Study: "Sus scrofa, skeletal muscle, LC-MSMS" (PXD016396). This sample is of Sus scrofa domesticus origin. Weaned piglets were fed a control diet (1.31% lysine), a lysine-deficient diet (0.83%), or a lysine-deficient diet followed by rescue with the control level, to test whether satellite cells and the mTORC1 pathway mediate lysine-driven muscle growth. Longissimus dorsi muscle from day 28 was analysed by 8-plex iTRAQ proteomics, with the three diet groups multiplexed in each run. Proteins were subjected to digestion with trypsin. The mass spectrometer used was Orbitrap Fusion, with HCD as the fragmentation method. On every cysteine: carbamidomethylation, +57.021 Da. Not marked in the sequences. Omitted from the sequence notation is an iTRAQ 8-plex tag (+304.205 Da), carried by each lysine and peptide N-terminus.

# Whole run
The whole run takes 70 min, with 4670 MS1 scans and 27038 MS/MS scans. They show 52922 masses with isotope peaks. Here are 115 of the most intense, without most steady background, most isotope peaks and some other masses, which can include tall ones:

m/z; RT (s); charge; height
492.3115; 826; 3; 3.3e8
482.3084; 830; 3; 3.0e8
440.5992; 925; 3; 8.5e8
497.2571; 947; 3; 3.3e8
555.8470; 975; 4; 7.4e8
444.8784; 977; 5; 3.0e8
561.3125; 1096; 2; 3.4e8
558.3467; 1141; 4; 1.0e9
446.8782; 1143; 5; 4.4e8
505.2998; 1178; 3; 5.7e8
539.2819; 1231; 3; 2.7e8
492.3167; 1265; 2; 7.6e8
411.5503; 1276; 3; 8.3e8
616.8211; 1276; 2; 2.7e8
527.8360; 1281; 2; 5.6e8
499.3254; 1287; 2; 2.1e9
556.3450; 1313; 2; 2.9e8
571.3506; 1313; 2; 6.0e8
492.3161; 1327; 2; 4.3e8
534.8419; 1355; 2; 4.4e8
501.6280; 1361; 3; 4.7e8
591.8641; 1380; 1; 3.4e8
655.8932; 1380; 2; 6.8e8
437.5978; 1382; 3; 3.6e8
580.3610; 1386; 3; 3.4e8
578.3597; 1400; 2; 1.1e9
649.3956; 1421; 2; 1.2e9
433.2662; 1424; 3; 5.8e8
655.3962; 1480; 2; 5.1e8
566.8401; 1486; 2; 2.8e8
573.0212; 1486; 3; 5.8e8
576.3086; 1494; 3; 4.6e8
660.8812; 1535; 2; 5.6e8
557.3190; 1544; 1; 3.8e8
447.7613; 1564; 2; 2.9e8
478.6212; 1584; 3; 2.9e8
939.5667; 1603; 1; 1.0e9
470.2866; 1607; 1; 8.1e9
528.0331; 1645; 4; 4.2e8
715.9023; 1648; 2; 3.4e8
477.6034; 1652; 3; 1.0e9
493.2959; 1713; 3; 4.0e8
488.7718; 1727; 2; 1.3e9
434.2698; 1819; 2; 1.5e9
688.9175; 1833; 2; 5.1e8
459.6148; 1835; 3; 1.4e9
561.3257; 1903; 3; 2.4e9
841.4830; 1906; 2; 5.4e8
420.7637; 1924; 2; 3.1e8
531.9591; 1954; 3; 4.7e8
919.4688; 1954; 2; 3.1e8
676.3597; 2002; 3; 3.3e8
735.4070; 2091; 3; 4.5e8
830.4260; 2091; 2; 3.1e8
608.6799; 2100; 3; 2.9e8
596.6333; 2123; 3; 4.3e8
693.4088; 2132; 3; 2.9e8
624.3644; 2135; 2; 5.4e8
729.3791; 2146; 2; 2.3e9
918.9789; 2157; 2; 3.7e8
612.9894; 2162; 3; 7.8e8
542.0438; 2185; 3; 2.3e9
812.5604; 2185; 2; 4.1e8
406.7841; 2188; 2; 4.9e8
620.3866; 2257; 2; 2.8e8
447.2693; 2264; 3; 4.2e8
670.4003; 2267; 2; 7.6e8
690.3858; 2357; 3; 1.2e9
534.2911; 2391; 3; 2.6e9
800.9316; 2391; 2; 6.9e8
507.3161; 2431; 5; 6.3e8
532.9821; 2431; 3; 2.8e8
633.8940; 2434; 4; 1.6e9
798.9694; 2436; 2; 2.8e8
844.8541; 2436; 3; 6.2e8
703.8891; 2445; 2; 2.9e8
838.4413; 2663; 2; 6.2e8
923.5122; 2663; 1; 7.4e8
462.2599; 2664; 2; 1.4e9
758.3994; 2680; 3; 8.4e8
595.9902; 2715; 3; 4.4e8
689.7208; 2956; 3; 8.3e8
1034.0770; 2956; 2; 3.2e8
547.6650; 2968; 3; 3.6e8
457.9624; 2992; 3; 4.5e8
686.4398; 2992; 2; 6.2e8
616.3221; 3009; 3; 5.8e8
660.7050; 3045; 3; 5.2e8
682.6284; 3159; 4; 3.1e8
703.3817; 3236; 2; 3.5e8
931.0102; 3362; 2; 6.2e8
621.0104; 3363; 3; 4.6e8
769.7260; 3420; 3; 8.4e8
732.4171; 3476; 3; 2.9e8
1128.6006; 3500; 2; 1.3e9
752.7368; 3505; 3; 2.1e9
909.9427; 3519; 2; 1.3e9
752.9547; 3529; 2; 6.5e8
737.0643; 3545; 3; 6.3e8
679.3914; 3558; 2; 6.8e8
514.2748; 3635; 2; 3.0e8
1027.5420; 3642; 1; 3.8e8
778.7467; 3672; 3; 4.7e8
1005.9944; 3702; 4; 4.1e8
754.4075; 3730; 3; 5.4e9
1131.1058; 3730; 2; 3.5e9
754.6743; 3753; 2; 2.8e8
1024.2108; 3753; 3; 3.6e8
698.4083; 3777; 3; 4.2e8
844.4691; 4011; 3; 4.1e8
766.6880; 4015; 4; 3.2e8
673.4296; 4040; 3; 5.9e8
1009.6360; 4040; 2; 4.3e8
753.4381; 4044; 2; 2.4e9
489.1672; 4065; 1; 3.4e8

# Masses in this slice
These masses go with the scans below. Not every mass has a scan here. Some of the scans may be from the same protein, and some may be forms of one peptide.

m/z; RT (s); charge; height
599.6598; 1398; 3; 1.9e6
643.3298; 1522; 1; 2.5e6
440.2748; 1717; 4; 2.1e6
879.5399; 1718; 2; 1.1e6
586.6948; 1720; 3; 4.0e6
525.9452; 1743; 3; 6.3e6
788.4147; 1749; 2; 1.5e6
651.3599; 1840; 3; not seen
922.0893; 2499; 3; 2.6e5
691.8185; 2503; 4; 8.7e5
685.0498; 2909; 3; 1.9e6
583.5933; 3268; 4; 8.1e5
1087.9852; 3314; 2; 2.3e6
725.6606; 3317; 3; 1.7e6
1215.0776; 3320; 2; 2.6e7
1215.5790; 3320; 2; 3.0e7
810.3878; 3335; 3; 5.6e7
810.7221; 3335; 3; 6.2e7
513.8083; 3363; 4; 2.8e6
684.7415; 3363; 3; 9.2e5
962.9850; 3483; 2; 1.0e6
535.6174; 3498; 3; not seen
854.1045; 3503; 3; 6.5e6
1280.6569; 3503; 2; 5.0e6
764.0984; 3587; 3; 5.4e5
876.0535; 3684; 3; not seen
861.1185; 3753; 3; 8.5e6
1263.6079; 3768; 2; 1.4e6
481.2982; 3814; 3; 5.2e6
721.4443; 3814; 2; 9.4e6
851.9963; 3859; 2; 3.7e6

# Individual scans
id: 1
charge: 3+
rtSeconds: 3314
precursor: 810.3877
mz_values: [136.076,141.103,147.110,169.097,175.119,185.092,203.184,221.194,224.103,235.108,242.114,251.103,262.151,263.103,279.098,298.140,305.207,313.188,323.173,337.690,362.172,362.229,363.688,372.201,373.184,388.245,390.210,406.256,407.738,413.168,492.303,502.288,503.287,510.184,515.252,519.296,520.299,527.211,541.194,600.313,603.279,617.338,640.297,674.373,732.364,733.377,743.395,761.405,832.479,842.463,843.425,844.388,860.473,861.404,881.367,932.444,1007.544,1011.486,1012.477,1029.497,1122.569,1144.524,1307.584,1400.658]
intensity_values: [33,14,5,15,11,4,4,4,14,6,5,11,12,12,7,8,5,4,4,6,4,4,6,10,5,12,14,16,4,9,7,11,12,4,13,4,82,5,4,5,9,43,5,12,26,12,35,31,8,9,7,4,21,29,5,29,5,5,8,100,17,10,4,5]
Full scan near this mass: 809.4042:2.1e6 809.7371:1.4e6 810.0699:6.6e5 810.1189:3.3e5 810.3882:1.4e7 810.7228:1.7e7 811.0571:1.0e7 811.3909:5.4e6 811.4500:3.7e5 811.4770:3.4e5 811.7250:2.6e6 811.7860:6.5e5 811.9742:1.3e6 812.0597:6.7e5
Peak labels: 175.119 y1, 262.151 y2, 390.210 y3, 503.287 y4, 617.338 y5, 732.364 y6, 861.404 y7, 932.444 y8, 1029.497 y9, 515.252 y9++, 1144.524 y10, 1307.584 y11, 406.256 b1, 520.299 b2, 674.373 b4, 761.405 b5, 860.473 b6, 1007.544 b7, 1122.569 b8, 1400.658 b10, 372.201 y3-H2O, 373.184 y3-NH3, 600.313 y5-NH3, 844.388 y7-NH3, 1011.486 y9-H2O, 1012.477 y9-NH3, 502.288 b2-H2O, 743.395 b5-H2O, 842.463 b6-H2O, 492.303 a2, 832.479 a6, 141.103 int PA-CO, 169.097 int PA, 224.103 int PGS-H2O, 235.108 int FD-CO, 242.114 int PGS, 251.103 int DY-CO, 263.103 int FD, 279.098 int DY, 298.140 int PAE, 362.172 int VFD, 413.168 int DPAE, 527.211 int PAEDN, 541.194 int FDYD, 603.279 int PGSVFD, 640.297 int PAEDNI, 136.076 Y immonium
Putative peptide: TNPGSVFDYDPAEDNIQSR
Probability correct: 0.99
From: SH3 domain-containing protein (A0A8D1MNM1)

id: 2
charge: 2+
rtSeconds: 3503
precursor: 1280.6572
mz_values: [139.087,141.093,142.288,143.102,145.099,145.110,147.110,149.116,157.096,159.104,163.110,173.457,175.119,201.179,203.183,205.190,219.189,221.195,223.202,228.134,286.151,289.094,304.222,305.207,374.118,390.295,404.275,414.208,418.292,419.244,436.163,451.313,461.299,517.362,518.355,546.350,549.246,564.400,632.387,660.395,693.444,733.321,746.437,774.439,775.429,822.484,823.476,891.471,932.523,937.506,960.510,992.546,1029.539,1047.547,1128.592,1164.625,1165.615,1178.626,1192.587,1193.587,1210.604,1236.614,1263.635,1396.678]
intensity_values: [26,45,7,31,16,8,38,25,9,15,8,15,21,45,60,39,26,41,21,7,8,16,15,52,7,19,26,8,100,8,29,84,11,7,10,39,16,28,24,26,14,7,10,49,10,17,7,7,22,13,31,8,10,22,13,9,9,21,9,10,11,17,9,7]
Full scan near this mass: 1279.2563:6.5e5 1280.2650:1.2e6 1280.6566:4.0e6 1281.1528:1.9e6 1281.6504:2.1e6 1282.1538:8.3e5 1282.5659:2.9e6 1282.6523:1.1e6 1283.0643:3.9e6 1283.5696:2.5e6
Peak labels: 451.313 y1, 564.400 y2, 693.444 y3, 822.484 y4, 937.506 y5, 1164.625 y7, 418.292 b1, 546.350 b2, 660.395 b3, 774.439 b4, 960.510 b5, 1047.547 b6, 1210.604 b7, 1396.678 b9, 1029.539 b6-H2O, 1192.587 b7-H2O, 1193.587 b7-NH3, 390.295 a1, 518.355 a2, 632.387 a3, 746.437 a4, 932.523 a5, 374.118 int DEE
Putative peptide: IQNNWSYGENIDEELK
Probability correct: 0.99
From: Ryanodine receptor 1 (RYR1, P16960)

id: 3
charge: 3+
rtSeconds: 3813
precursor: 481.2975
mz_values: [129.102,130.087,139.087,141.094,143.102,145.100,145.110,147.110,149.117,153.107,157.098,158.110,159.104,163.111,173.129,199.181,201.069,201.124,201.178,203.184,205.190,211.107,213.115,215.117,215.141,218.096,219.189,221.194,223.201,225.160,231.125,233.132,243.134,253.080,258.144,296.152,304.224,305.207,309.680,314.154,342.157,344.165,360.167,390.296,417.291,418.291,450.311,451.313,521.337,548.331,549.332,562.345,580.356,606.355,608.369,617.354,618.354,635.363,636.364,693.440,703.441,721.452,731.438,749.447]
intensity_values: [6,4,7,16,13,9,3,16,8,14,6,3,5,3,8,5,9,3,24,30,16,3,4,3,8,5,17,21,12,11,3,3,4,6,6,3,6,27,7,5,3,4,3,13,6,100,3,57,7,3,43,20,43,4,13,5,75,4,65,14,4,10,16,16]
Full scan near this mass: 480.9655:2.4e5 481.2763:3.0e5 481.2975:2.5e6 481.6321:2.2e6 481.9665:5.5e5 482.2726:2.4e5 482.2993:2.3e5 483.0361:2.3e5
Peak labels: 451.313 y1, 580.356 y2, 693.440 y3, 418.291 b1, 549.332 b2, 636.364 b3, 749.447 b4, 562.345 y2-H2O, 618.354 b3-H2O, 731.438 b4-H2O, 390.296 a1, 521.337 a2, 608.369 a3, 721.452 a4, 243.134 int LE
Putative peptide: LMSLLEK
Probability correct: 0.99
From: Ryanodine receptor 1 (RYR1, P16960)

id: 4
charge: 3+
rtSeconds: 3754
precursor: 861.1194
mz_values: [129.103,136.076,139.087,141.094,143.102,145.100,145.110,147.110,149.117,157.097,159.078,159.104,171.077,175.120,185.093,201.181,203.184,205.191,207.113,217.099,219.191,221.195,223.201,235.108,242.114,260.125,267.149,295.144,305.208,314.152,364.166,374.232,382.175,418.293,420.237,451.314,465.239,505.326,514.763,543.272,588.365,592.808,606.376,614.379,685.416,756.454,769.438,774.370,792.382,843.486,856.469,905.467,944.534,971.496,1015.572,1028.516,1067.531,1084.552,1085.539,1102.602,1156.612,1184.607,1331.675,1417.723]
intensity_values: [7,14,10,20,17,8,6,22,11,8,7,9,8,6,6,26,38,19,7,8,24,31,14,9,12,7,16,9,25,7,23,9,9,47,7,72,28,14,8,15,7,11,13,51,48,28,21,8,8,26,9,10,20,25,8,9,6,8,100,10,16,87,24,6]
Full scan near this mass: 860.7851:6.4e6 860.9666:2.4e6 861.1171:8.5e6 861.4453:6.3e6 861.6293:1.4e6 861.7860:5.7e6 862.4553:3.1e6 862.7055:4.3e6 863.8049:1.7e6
Peak labels: 451.314 y1, 614.379 y2, 685.416 y3, 756.454 y4, 843.486 y5, 944.534 y6, 1015.572 y7, 1102.602 y8, 418.293 b1, 505.326 b2, 606.376 b3, 769.438 b4, 856.469 b5, 971.496 b6, 1028.516 b7, 1085.539 b8, 1184.607 b9, 1331.675 b10, 588.365 b3-H2O, 1067.531 b8-H2O, 1156.612 a9, 129.103 int GV-CO, 157.097 int GV, 207.113 int FS-CO, 217.099 int FS-H2O, 235.108 int FS, 242.114 int SAT-H2O, 260.125 int SAT, 267.149 int FF-CO, 295.144 int FF, 364.166 int FFS-H2O, 382.175 int FFS, 136.076 Y immonium
Putative peptide: LSTYSDGGVFFSATSAAYK isolated at M+1
Probability correct: 0.99
From: SH3 domain-containing protein (A0A8D1MNM1)

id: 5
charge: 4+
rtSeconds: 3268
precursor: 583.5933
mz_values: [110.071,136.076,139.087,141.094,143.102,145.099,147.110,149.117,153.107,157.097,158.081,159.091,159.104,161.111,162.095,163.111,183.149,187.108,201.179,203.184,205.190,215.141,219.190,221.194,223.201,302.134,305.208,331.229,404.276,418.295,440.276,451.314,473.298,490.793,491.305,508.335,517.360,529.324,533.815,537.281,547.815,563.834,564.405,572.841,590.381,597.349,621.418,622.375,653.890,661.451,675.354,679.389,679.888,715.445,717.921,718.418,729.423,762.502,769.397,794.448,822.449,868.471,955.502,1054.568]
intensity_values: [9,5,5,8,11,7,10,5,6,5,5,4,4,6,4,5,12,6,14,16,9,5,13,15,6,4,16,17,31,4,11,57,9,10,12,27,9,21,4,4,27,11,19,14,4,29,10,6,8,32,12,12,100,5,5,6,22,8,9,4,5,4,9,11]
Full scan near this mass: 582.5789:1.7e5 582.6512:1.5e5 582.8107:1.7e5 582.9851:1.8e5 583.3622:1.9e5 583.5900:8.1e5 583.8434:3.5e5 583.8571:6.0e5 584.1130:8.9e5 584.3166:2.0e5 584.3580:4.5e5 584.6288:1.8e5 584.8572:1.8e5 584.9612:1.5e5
Peak labels: 451.314 y1, 508.335 y2, 621.418 y3, 404.276 b1, 517.360 b2, 490.793 b6++, 547.815 b7++, 597.349 b8++, 653.890 b9++, 717.921 b10++, 491.305 y2-NH3, 110.071 H immonium, 718.418 b10++ isotope
Putative peptide: VLPTHQNVIQFELGK
Probability correct: 0.99
From: Ryanodine receptor 1 (RYR1, P16960)

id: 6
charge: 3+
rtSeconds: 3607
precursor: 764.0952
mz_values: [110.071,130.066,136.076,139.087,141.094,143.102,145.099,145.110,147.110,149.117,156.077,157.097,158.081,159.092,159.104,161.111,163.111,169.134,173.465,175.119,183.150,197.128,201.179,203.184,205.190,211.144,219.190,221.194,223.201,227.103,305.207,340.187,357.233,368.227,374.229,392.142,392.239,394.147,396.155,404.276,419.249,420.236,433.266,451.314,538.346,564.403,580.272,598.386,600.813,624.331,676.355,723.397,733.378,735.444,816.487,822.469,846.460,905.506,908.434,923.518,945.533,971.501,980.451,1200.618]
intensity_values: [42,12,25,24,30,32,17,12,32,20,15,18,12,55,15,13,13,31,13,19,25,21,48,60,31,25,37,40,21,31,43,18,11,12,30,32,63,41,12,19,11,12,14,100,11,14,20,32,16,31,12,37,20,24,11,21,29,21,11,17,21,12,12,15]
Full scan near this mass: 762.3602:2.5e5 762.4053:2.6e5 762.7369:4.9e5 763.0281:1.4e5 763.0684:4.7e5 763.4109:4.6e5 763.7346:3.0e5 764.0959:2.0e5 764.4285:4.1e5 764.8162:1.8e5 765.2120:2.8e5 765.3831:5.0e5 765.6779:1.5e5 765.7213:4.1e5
Peak labels: 451.314 y1, 598.386 y2, 735.444 y3, 368.227 y3++, 392.239 b1, 971.501 b6, 110.071 H immonium
Putative peptide: SPPQEQINMLLHFK
Probability correct: 0.45
Also possible: another sequence or form (confidence 0.55)
From: Ryanodine receptor 1 (RYR1, P16960), if the peptide is right

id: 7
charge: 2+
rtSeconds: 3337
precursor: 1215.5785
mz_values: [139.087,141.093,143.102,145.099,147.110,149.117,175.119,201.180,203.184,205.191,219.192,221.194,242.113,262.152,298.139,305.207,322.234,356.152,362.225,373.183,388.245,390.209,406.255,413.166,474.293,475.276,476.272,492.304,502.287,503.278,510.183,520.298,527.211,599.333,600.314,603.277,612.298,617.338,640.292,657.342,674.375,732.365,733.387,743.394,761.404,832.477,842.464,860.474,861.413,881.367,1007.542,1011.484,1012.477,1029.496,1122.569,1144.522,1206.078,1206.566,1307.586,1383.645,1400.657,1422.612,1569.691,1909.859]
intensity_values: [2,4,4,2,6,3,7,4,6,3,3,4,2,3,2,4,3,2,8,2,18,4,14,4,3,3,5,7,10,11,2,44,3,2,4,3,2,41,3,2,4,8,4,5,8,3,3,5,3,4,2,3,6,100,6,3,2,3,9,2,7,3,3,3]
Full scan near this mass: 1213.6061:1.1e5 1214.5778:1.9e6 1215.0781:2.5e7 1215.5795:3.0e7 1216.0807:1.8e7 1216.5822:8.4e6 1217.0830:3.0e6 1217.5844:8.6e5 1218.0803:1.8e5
Peak labels: 175.119 y1, 262.152 y2, 390.209 y3, 617.338 y5, 732.365 y6, 861.413 y7, 1029.496 y9, 1144.522 y10, 1307.586 y11, 1422.612 y12, 1569.691 y13, 1909.859 y17, 406.255 b1, 520.298 b2, 674.375 b4, 761.404 b5, 860.474 b6, 1007.542 b7, 1122.569 b8, 1400.657 b10, 373.183 y3-NH3, 600.314 y5-NH3, 1011.484 y9-H2O, 1012.477 y9-NH3, 502.287 b2-H2O, 503.278 b2-NH3, 599.333 b3-H2O, 657.342 b4-NH3, 743.394 b5-H2O, 842.464 b6-H2O, 1383.645 b10-NH3, 492.304 a2, 832.477 a6, 1206.078 precursor-H2O++, 1206.566 precursor-NH3++, 242.113 int PGS, 298.139 int PAE, 413.166 int DPAE, 527.211 int PAEDN, 603.277 int PGSVFD, 640.292 int PAEDNI
Putative peptide: TNPGSVFDYDPAEDNIQSR isolated at M+1
Probability correct: 0.99
From: SH3 domain-containing protein (A0A8D1MNM1)

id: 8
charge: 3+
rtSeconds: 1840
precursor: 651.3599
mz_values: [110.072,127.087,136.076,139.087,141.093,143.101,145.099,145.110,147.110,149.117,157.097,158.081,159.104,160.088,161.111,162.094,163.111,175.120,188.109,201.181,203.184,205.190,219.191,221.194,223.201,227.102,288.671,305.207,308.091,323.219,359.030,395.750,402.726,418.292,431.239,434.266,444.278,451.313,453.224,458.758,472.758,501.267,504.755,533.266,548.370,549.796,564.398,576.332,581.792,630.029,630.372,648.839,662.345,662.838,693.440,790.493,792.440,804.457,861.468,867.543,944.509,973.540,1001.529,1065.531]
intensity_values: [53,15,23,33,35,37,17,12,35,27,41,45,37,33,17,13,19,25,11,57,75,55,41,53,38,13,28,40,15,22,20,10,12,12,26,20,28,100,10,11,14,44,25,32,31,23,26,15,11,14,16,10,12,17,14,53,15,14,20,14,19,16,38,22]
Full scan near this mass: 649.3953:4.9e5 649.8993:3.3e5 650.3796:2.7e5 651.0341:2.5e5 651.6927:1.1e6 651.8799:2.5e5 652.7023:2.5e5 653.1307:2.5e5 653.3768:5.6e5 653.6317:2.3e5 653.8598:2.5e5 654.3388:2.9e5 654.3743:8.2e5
Peak labels: 451.313 y1, 564.398 y2, 693.440 y3, 790.493 y4, 395.750 y4++, 444.278 y5++, 576.332 b2, 288.671 b2++, 804.457 b4, 402.726 b4++, 861.468 b5, 431.239 b5++, 504.755 b6++, 1065.531 b7, 533.266 b7++, 581.792 b8++, 944.509 b6-CH4SO, 1001.529 b7-CH4SO, 630.029 precursor-CH4SO+++
Putative peptide: RDVEGM[Oxidation]GPPEIK
Probability correct: 0.99
From: Ryanodine receptor 1 (RYR1, P16960)

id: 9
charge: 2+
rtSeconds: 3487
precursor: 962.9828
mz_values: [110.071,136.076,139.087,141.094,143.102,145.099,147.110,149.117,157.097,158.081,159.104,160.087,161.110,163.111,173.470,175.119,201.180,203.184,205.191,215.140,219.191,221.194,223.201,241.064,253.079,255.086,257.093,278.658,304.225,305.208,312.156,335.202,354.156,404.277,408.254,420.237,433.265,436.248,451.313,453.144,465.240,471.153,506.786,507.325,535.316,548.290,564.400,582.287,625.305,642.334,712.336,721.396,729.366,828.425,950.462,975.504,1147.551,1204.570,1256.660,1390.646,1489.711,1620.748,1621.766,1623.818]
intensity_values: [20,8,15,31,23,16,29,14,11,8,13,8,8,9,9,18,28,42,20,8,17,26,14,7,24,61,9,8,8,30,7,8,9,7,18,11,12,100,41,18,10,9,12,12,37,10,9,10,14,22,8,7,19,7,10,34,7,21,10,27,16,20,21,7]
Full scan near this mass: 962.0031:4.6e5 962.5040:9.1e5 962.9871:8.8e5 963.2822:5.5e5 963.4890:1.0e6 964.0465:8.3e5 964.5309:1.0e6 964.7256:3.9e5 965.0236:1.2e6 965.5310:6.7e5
Peak labels: 175.119 y1, 642.334 y6, 729.366 y7, 828.425 y8, 975.504 y9, 1147.551 y11, 1204.570 y12, 1390.646 y13, 1489.711 y14, 436.248 b1, 535.316 b2, 721.396 b3, 950.462 b6, 625.305 y6-NH3, 712.336 y7-NH3, 408.254 a1, 507.325 a2
Putative peptide: MVWGGDFVSPGQQGR
Probability correct: 0.99
From: Ryanodine receptor 1 (RYR1, P16960)

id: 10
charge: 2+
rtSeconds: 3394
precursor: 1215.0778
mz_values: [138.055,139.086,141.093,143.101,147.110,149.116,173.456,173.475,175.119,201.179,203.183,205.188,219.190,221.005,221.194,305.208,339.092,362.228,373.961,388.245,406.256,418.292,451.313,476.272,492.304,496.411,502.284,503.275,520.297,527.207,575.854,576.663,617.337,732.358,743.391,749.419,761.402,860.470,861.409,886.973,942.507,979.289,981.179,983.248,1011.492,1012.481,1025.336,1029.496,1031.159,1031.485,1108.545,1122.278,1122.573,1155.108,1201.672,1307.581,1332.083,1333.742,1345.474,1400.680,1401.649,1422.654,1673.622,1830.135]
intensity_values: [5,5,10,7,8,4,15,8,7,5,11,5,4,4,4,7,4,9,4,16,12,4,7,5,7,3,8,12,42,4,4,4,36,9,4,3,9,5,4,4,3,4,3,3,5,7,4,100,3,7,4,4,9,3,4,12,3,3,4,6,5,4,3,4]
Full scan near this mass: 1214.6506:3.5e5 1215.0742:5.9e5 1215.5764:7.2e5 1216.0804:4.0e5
Same neutral mass as scan 1, in a different charge state. Recurring here: scan 1's b8, b10, y1, y5, y6, y7, y9 and y11.
Peak labels: 175.119 y1, 617.337 y5, 732.358 y6, 861.409 y7, 1029.496 y9, 1307.581 y11, 406.256 b1, 520.297 b2, 761.402 b5, 860.470 b6, 1122.573 b8, 1400.680 b10, 1011.492 y9-H2O, 1012.481 y9-NH3, 502.284 b2-H2O, 503.275 b2-NH3, 743.391 b5-H2O, 492.304 a2, 527.207 int PAEDN
Putative peptide: TNPGSVFDYDPAEDNIQSR
Probability correct: 0.99
From: SH3 domain-containing protein (A0A8D1MNM1)

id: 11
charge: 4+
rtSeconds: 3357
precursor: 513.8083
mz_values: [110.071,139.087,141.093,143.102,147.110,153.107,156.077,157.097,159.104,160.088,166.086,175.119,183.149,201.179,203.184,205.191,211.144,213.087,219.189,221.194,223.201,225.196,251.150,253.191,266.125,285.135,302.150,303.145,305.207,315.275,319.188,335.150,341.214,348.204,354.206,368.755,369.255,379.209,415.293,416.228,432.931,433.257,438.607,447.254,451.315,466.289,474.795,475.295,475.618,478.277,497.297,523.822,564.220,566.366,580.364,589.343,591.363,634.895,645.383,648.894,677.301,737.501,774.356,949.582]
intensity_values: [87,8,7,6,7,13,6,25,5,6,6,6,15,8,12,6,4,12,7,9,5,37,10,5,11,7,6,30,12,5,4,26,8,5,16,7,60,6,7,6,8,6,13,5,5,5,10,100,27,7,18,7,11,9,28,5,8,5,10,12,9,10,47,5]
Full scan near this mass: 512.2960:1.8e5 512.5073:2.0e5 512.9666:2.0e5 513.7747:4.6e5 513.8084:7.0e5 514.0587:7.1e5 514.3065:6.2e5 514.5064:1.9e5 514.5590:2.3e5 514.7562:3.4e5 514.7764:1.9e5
Peak labels: 166.086 y1, 303.145 y2, 416.228 y3, 447.254 y7++, 737.501 b1, 369.255 b1++, 949.582 b3, 475.295 b3++, 523.822 b4++, 580.364 b5++, 648.894 b6++, 432.931 b6+++, 475.618 b7+++, 285.135 y2-H2O, 466.289 b3-H2O++, 183.149 int PL-CO, 211.144 int PL, 213.087 int PD, 251.150 int LH, 266.125 int HQ, 341.214 int QLV, 478.277 int HQLV, 589.343 int PLHQL, 110.071 H immonium
Putative peptide: KPDPLHQLVLHF
Probability correct: 0.99
From: Ryanodine receptor 1 (RYR1, P16960)

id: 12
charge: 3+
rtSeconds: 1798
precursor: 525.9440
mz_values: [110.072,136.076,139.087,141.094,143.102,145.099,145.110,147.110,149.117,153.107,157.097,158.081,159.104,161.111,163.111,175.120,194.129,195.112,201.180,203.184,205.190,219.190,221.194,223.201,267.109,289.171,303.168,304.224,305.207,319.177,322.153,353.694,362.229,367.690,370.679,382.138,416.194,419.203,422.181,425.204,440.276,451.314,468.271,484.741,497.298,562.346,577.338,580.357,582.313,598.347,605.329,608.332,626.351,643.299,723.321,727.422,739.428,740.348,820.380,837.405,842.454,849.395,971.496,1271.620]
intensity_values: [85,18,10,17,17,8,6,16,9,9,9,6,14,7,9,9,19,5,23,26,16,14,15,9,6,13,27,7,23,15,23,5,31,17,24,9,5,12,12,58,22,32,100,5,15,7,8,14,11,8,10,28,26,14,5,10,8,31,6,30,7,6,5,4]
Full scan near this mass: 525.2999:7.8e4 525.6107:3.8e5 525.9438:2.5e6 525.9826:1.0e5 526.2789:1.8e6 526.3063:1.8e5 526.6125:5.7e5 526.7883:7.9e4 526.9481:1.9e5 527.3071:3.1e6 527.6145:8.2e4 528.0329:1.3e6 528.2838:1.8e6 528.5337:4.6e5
Peak labels: 451.314 y1, 580.357 y2, 727.422 y3, 842.454 y4, 971.496 y5, 468.271 b1, 605.329 b2, 303.168 b2++, 367.690 b3++, 849.395 b4, 425.204 b4++, 562.346 y2-H2O, 416.194 b4-H2O++, 440.276 a1, 577.338 a2, 110.072 H immonium, 136.076 Y immonium, 305.207 tag ion
Putative peptide: YHEDFEK
Probability correct: 0.99
From: SH3 domain-containing protein (A0A8D1MNM1)

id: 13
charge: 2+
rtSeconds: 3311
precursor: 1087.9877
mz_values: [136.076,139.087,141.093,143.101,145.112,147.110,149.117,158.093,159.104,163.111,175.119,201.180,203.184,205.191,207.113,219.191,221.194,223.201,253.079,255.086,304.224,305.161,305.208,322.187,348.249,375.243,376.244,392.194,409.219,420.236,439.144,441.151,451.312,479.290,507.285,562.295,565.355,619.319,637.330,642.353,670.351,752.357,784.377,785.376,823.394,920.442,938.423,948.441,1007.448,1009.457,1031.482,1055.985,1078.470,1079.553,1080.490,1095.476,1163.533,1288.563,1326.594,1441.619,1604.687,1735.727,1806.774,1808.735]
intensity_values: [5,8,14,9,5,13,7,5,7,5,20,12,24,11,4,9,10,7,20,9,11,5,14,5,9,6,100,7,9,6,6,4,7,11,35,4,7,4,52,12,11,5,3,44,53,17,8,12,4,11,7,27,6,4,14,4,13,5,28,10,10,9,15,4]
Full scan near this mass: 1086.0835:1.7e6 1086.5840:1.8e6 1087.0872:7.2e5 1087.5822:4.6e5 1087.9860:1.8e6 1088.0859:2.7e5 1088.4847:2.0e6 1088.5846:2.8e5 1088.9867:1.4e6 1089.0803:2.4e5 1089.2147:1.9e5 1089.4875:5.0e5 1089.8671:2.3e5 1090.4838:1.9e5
Peak labels: 175.119 y1, 322.187 y2, 409.219 y3, 637.330 y5, 752.357 y6, 823.394 y7, 938.423 y8, 1009.457 y9, 1080.490 y10, 376.244 b1, 507.285 b2, 670.351 b3, 785.376 b4, 948.441 b5, 1095.476 b6, 158.093 y1-NH3, 305.161 y2-NH3, 392.194 y3-NH3, 619.319 y5-H2O, 1163.533 y11-CH4SO, 1326.594 y12-CH4SO, 1441.619 y13-CH4SO, 1604.687 y14-CH4SO, 1735.727 y15-CH4SO, 1031.482 b6-CH4SO, 348.249 a1, 479.290 a2, 642.353 a3, 920.442 a5, 1055.985 precursor-CH4SO++, 136.076 Y immonium
Putative peptide: AMYDYM[Oxidation]AADADEVSFR
Probability correct: 0.99
From: SH3 domain-containing protein (A0A8D1MNM1)

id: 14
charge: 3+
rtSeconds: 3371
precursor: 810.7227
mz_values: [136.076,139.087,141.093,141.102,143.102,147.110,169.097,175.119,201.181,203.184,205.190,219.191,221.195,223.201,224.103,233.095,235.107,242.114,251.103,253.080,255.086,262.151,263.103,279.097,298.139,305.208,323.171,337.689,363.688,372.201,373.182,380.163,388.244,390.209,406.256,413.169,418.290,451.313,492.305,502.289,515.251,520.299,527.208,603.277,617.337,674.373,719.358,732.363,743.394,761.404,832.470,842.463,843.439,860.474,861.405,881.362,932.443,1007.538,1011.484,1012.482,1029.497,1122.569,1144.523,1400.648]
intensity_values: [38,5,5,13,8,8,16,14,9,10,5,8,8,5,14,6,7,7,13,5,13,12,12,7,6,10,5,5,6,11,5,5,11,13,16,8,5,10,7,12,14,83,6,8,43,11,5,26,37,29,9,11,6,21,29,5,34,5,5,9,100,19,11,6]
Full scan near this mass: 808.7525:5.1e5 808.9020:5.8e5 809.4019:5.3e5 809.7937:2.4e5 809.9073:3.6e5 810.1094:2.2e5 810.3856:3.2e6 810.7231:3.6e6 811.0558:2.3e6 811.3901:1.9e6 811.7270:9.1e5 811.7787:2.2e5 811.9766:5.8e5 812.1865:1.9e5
Peak labels: 175.119 y1, 262.151 y2, 390.209 y3, 617.337 y5, 732.363 y6, 861.405 y7, 932.443 y8, 1029.497 y9, 515.251 y9++, 1144.523 y10, 406.256 b1, 520.299 b2, 674.373 b4, 761.404 b5, 860.474 b6, 1007.538 b7, 1122.569 b8, 1400.648 b10, 372.201 y3-H2O, 373.182 y3-NH3, 1011.484 y9-H2O, 1012.482 y9-NH3, 502.289 b2-H2O, 743.394 b5-H2O, 842.463 b6-H2O, 843.439 b6-NH3, 492.305 a2, 141.102 int PA-CO, 169.097 int PA, 224.103 int PGS-H2O, 235.107 int FD-CO, 242.114 int PGS, 251.103 int DY-CO, 263.103 int FD, 279.097 int DY, 298.139 int PAE, 413.169 int DPAE, 527.208 int PAEDN, 603.277 int PGSVFD, 136.076 Y immonium
Putative peptide: TNPGSVFDYDPAEDNIQSR isolated at M+1
Probability correct: 0.99
From: SH3 domain-containing protein (A0A8D1MNM1)

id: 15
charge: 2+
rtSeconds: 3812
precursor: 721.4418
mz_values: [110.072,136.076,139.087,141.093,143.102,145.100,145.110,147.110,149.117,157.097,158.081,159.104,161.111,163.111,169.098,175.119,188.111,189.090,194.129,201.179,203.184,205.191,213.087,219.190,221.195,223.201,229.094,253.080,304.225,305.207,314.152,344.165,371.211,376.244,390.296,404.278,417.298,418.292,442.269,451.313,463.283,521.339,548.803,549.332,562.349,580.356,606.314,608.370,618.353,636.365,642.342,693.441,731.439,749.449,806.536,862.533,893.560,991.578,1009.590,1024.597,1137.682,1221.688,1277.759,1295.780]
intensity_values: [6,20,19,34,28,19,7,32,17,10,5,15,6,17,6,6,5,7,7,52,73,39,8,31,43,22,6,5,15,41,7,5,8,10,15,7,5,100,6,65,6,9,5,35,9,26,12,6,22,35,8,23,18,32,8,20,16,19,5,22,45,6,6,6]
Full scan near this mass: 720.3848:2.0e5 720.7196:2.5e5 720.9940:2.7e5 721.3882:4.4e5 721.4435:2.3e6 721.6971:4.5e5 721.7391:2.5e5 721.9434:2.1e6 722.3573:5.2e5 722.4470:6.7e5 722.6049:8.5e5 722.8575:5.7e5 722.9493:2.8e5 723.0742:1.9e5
Same neutral mass as scan 3, in a different charge state and at about the same time. Shared peaks include that scan's b1, b2, b3, b4, y1, y2 and y3.
Peak labels: 451.313 y1, 580.356 y2, 693.441 y3, 806.536 y4, 893.560 y5, 1024.597 y6, 418.292 b1, 549.332 b2, 636.365 b3, 749.449 b4, 862.533 b5, 991.578 b6, 562.349 y2-H2O, 618.353 b3-H2O, 731.439 b4-H2O, 390.296 a1, 521.339 a2, 608.370 a3
Putative peptide: LMSLLEK
Probability correct: 0.99
From: Ryanodine receptor 1 (RYR1, P16960)

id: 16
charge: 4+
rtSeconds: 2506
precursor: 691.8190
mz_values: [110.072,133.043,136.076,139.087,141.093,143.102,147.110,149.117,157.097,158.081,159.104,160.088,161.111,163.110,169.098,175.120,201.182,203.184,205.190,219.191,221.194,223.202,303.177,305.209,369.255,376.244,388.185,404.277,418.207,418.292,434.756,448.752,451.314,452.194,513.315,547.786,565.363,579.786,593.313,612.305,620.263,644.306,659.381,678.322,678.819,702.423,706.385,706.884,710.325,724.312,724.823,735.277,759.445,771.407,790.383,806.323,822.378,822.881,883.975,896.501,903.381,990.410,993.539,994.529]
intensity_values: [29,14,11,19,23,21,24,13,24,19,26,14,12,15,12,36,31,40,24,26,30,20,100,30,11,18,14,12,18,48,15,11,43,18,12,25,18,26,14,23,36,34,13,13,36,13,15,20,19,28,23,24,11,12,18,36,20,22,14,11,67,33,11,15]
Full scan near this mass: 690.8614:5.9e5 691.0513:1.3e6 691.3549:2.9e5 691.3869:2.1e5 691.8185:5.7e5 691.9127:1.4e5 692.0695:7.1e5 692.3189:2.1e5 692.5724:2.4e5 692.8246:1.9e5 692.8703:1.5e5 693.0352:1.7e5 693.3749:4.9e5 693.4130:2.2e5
Peak labels: 175.120 y1, 303.177 y2, 418.207 y3, 620.263 y5, 735.277 y6, 806.323 y7, 903.381 y8, 452.194 y8++, 990.410 y9, 418.292 b1, 565.363 b2, 702.423 b3, 759.445 b4, 896.501 b5, 448.752 b5++, 579.786 b7++, 644.306 b8++, 724.312 b9++, 822.378 b11-H2O++, 169.098 int PA, 110.072 H immonium, 133.043 C(cam) immonium, 822.881 b11-H2O++ isotope
Putative peptide: LFHGHM[Oxidation]DECLTISPADSDDQR
Probability correct: 0.99
From: Ryanodine receptor 1 (RYR1, P16960)

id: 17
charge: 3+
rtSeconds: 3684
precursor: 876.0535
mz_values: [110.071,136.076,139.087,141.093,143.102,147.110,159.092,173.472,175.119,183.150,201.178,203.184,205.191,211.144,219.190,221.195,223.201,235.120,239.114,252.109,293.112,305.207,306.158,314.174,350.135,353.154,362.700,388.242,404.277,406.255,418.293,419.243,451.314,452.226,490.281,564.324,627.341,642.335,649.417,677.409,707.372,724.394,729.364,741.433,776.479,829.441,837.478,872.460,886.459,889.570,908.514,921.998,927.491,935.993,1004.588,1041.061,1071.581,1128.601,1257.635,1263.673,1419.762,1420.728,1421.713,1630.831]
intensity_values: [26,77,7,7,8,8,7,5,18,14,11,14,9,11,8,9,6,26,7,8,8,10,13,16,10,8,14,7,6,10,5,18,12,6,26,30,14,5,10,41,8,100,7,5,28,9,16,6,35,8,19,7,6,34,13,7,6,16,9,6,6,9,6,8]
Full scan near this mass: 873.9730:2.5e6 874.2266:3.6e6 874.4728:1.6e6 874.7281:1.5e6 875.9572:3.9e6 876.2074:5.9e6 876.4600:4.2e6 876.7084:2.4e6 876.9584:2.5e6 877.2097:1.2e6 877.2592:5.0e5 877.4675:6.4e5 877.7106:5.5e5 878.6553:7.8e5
Peak labels: 175.119 y1, 642.335 y6, 729.364 y7, 136.076 Y immonium, 159.092 W immonium
Putative peptide: CSNCYM[Oxidation]VWGGDFVSPGQQGR isolated at M+1
Probability correct: 0.40
Also possible: another sequence or form (confidence 0.60)
From: Ryanodine receptor 1 (RYR1, P16960), if the peptide is right

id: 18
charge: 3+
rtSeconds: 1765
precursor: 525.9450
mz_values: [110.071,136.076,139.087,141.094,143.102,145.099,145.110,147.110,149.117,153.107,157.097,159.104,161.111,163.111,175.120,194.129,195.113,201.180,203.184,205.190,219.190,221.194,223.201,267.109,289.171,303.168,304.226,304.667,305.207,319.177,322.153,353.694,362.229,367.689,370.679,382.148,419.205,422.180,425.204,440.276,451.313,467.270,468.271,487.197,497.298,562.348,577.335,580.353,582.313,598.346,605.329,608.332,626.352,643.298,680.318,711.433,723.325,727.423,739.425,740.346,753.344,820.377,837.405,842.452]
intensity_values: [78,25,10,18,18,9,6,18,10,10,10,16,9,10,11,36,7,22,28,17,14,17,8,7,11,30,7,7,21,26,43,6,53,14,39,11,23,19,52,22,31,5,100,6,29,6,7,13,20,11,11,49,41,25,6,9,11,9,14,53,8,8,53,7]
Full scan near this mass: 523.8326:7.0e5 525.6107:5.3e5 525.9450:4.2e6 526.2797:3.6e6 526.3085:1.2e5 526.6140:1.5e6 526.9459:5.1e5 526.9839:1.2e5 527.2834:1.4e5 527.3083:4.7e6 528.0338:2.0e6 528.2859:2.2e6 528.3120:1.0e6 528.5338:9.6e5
The same precursor as scan 12. Shared peaks include that scan's b2, b2++, b3++, b4++, y1, y2, y3 and y4.
Peak labels: 451.313 y1, 580.353 y2, 727.423 y3, 842.452 y4, 468.271 b1, 605.329 b2, 303.168 b2++, 367.689 b3++, 425.204 b4++, 562.348 y2-H2O, 440.276 a1, 577.335 a2, 110.071 H immonium, 136.076 Y immonium, 305.207 tag ion
Putative peptide: YHEDFEK
Probability correct: 0.99
From: SH3 domain-containing protein (A0A8D1MNM1)

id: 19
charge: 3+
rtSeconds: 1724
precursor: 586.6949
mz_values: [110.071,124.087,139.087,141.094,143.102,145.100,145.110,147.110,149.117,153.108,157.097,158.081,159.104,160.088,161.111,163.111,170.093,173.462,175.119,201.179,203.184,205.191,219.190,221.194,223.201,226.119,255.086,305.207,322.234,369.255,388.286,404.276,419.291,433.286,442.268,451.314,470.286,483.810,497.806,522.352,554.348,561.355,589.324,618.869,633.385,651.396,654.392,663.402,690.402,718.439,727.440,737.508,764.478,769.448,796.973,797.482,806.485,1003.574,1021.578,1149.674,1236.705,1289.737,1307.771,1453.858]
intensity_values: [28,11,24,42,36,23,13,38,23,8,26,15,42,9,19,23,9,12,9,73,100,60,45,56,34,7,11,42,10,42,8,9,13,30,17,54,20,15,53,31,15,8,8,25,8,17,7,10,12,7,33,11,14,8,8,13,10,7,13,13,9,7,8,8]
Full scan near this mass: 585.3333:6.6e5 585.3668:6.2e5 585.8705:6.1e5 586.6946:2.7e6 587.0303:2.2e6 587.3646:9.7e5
Peak labels: 451.314 y1, 522.352 y2, 651.396 y3, 764.478 y4, 1021.578 y6, 737.508 b1, 369.255 b1++, 433.286 b2++, 497.806 b3++, 554.348 b4++, 618.869 b5++, 1307.771 b6, 654.392 b6++, 633.385 y3-H2O, 1003.574 y6-H2O
Putative peptide: KQELEAK
Probability correct: 0.99
From: Ryanodine receptor 1 (RYR1, P16960)

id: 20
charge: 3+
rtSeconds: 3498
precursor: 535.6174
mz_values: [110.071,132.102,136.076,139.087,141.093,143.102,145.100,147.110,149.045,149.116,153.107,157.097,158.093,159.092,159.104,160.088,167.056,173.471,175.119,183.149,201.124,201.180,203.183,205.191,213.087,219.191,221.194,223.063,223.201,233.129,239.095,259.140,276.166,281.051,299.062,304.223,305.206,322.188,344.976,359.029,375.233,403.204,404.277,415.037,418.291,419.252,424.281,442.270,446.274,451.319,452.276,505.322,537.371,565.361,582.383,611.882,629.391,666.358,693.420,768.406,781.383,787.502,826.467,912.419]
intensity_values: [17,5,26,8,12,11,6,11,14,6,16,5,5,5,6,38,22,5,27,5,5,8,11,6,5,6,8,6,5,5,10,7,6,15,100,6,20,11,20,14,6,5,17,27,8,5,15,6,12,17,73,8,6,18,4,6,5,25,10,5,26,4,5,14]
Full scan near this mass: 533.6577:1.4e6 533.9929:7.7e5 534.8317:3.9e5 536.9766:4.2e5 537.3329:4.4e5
Peak labels: 175.119 y1, 276.166 y2, 375.233 y3, 446.274 y4, 666.358 y6, 781.383 y7, 912.419 y8, 452.276 b1, 565.361 b2, 693.420 b3, 158.093 y1-NH3, 259.140 y2-NH3, 424.281 a1, 537.371 a2, 136.076 Y immonium
Putative peptide: FLQMN[Deamidated]GYAVTR
Probability correct: 0.90
From: Ryanodine receptor 1 (RYR1, P16960)

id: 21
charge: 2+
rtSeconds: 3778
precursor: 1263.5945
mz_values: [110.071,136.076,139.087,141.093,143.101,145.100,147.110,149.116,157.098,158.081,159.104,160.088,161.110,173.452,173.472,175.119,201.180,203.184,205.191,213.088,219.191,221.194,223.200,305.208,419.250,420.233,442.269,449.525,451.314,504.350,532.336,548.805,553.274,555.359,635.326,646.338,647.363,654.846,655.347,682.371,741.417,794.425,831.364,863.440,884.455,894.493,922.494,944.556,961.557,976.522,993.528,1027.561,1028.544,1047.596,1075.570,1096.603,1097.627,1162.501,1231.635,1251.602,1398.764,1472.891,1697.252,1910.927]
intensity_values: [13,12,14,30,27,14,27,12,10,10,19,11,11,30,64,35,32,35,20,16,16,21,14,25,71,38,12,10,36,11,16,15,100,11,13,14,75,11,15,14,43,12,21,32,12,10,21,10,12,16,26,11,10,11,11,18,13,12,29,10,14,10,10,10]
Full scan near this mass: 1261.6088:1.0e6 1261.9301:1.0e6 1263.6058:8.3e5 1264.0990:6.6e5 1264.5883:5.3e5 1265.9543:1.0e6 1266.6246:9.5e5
Peak labels: 175.119 y1, 553.274 y5, 831.364 y7, 1162.501 y10, 419.250 b1, 532.336 b2, 647.363 b3, 794.425 b4, 922.494 b5, 993.528 b6, 976.522 b6-NH3, 504.350 a2, 894.493 a5, 136.076 Y immonium
Putative peptide: NLDFQALEETTEYDGGYTR
Probability correct: 0.99
From: Ubiquitin-protein ligase E3A (UBE3A, A0A4X1UC30)

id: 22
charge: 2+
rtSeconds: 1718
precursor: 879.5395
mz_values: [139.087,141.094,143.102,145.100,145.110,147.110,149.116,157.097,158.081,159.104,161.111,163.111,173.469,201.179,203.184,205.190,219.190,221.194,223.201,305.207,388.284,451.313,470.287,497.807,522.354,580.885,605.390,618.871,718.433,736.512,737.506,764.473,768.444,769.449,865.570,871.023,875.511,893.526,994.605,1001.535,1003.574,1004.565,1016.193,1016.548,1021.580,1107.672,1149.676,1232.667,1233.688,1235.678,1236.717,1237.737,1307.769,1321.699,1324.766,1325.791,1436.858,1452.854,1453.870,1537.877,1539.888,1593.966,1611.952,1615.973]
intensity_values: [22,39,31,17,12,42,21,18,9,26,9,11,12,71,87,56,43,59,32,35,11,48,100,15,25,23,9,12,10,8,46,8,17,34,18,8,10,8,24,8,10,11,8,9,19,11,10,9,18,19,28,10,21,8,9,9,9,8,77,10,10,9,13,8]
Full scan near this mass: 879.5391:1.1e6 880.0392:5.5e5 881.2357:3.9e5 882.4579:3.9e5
The same neutral mass as scan 19, in a different charge state and at about the same time. Recurring here: that scan's b1, b5++, b6, y1, y2, y4 and y6.
Peak labels: 451.313 y1, 522.354 y2, 764.473 y4, 893.526 y5, 1021.580 y6, 737.506 b1, 865.570 b2, 994.605 b3, 1107.672 b4, 1236.717 b5, 618.871 b5++, 1307.769 b6, 875.511 y5-H2O, 1003.574 y6-H2O, 1004.565 y6-NH3, 871.023 precursor-NH3++
Putative peptide: KQELEAK
Probability correct: 0.95
From: Ryanodine receptor 1 (RYR1, P16960)

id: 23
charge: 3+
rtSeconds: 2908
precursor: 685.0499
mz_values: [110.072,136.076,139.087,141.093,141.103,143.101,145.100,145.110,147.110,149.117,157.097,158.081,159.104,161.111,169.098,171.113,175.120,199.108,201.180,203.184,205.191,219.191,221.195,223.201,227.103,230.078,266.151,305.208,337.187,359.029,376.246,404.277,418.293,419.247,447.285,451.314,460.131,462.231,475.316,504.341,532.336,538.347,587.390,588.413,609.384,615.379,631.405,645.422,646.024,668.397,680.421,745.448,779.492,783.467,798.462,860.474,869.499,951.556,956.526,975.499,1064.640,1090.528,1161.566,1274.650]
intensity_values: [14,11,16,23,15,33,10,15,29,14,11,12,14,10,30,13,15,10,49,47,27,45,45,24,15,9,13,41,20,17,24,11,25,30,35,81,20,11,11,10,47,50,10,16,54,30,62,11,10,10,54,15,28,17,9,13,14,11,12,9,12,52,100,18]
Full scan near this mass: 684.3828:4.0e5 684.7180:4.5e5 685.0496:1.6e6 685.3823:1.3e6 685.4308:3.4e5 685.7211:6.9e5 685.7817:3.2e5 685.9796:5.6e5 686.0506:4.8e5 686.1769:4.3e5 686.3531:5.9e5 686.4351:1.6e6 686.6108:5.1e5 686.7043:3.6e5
Peak labels: 451.314 y1, 538.347 y2, 609.384 y3, 680.421 y4, 779.492 y5, 532.336 b2, 631.405 b3, 745.448 b4, 860.474 b5, 975.499 b6, 1090.528 b7, 1161.566 b8, 1274.650 b9, 504.341 a2, 460.131 int NDDD
Putative peptide: NLVNDDDAIVAASK
Probability correct: 0.99
From: Ubiquitin-protein ligase E3A (UBE3A, A0A4X1UC30)

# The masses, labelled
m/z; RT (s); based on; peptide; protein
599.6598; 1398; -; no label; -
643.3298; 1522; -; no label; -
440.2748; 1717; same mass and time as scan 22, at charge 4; KQELEAK; RYR1
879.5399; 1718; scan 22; KQELEAK; RYR1
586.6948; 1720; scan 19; KQELEAK; RYR1
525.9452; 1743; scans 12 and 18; YHEDFEK; SH3 domain-containing protein (A0A8D1MNM1)
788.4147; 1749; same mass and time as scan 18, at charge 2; YHEDFEK; SH3 domain-containing protein (A0A8D1MNM1)
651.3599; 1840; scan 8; RDVEGM[Oxidation]GPPEIK; RYR1
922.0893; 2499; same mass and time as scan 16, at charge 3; LFHGHM[Oxidation]DECLTISPADSDDQR; RYR1
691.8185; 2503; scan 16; LFHGHM[Oxidation]DECLTISPADSDDQR; RYR1
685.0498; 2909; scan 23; NLVNDDDAIVAASK; UBE3A
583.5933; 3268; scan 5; VLPTHQNVIQFELGK; RYR1
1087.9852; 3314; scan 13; AMYDYM[Oxidation]AADADEVSFR; SH3 domain-containing protein (A0A8D1MNM1)
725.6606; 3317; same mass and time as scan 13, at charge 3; AMYDYM[Oxidation]AADADEVSFR; SH3 domain-containing protein (A0A8D1MNM1)
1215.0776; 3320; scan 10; TNPGSVFDYDPAEDNIQSR; SH3 domain-containing protein (A0A8D1MNM1)
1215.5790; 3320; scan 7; TNPGSVFDYDPAEDNIQSR isolated at M+1; SH3 domain-containing protein (A0A8D1MNM1)
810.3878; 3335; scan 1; TNPGSVFDYDPAEDNIQSR; SH3 domain-containing protein (A0A8D1MNM1)
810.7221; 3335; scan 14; TNPGSVFDYDPAEDNIQSR isolated at M+1; SH3 domain-containing protein (A0A8D1MNM1)
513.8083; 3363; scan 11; KPDPLHQLVLHF; RYR1
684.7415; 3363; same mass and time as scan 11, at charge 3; KPDPLHQLVLHF; RYR1
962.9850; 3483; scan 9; MVWGGDFVSPGQQGR; RYR1
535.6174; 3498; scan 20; FLQMN[Deamidated]GYAVTR; RYR1
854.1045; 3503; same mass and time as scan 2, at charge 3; IQNNWSYGENIDEELK; RYR1
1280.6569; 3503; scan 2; IQNNWSYGENIDEELK; RYR1
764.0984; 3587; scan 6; SPPQEQINMLLHFK (only a guess); RYR1, if the peptide is right
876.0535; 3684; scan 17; CSNCYM[Oxidation]VWGGDFVSPGQQGR isolated at M+1 (only a guess); RYR1, if the peptide is right
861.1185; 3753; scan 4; LSTYSDGGVFFSATSAAYK isolated at M+1; SH3 domain-containing protein (A0A8D1MNM1)
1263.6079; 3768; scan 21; NLDFQALEETTEYDGGYTR; UBE3A
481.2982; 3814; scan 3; LMSLLEK; RYR1
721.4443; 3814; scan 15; LMSLLEK; RYR1
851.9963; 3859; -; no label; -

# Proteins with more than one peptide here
- Scans 1, 4, 7, 10, 12, 13, 14 and 18: 4 peptides of SH3 domain-containing protein (A0A8D1MNM1). These scans cover residues 6435-6441, 6500-6518, 6558-6576 and 6614-6629 of its 6666 residues.
- Scans 2, 3, 5, 8, 9, 11, 15, 16, 19, 20 and 22: 9 peptides of Ryanodine receptor 1 (RYR1, P16960). These scans cover residues 222-242, 329-340, 1494-1508, 1554-1568, 2064-2070, 2772-2787, 2892-2898, 2930-2940 and 3690-3701 of its 5035 residues. Scans 6 and 17 may belong here too.
- Scans 21 and 23: 2 peptides of Ubiquitin-protein ligase E3A (UBE3A, A0A4X1UC30). These scans cover residues 363-376 and 767-785 of its 878 residues.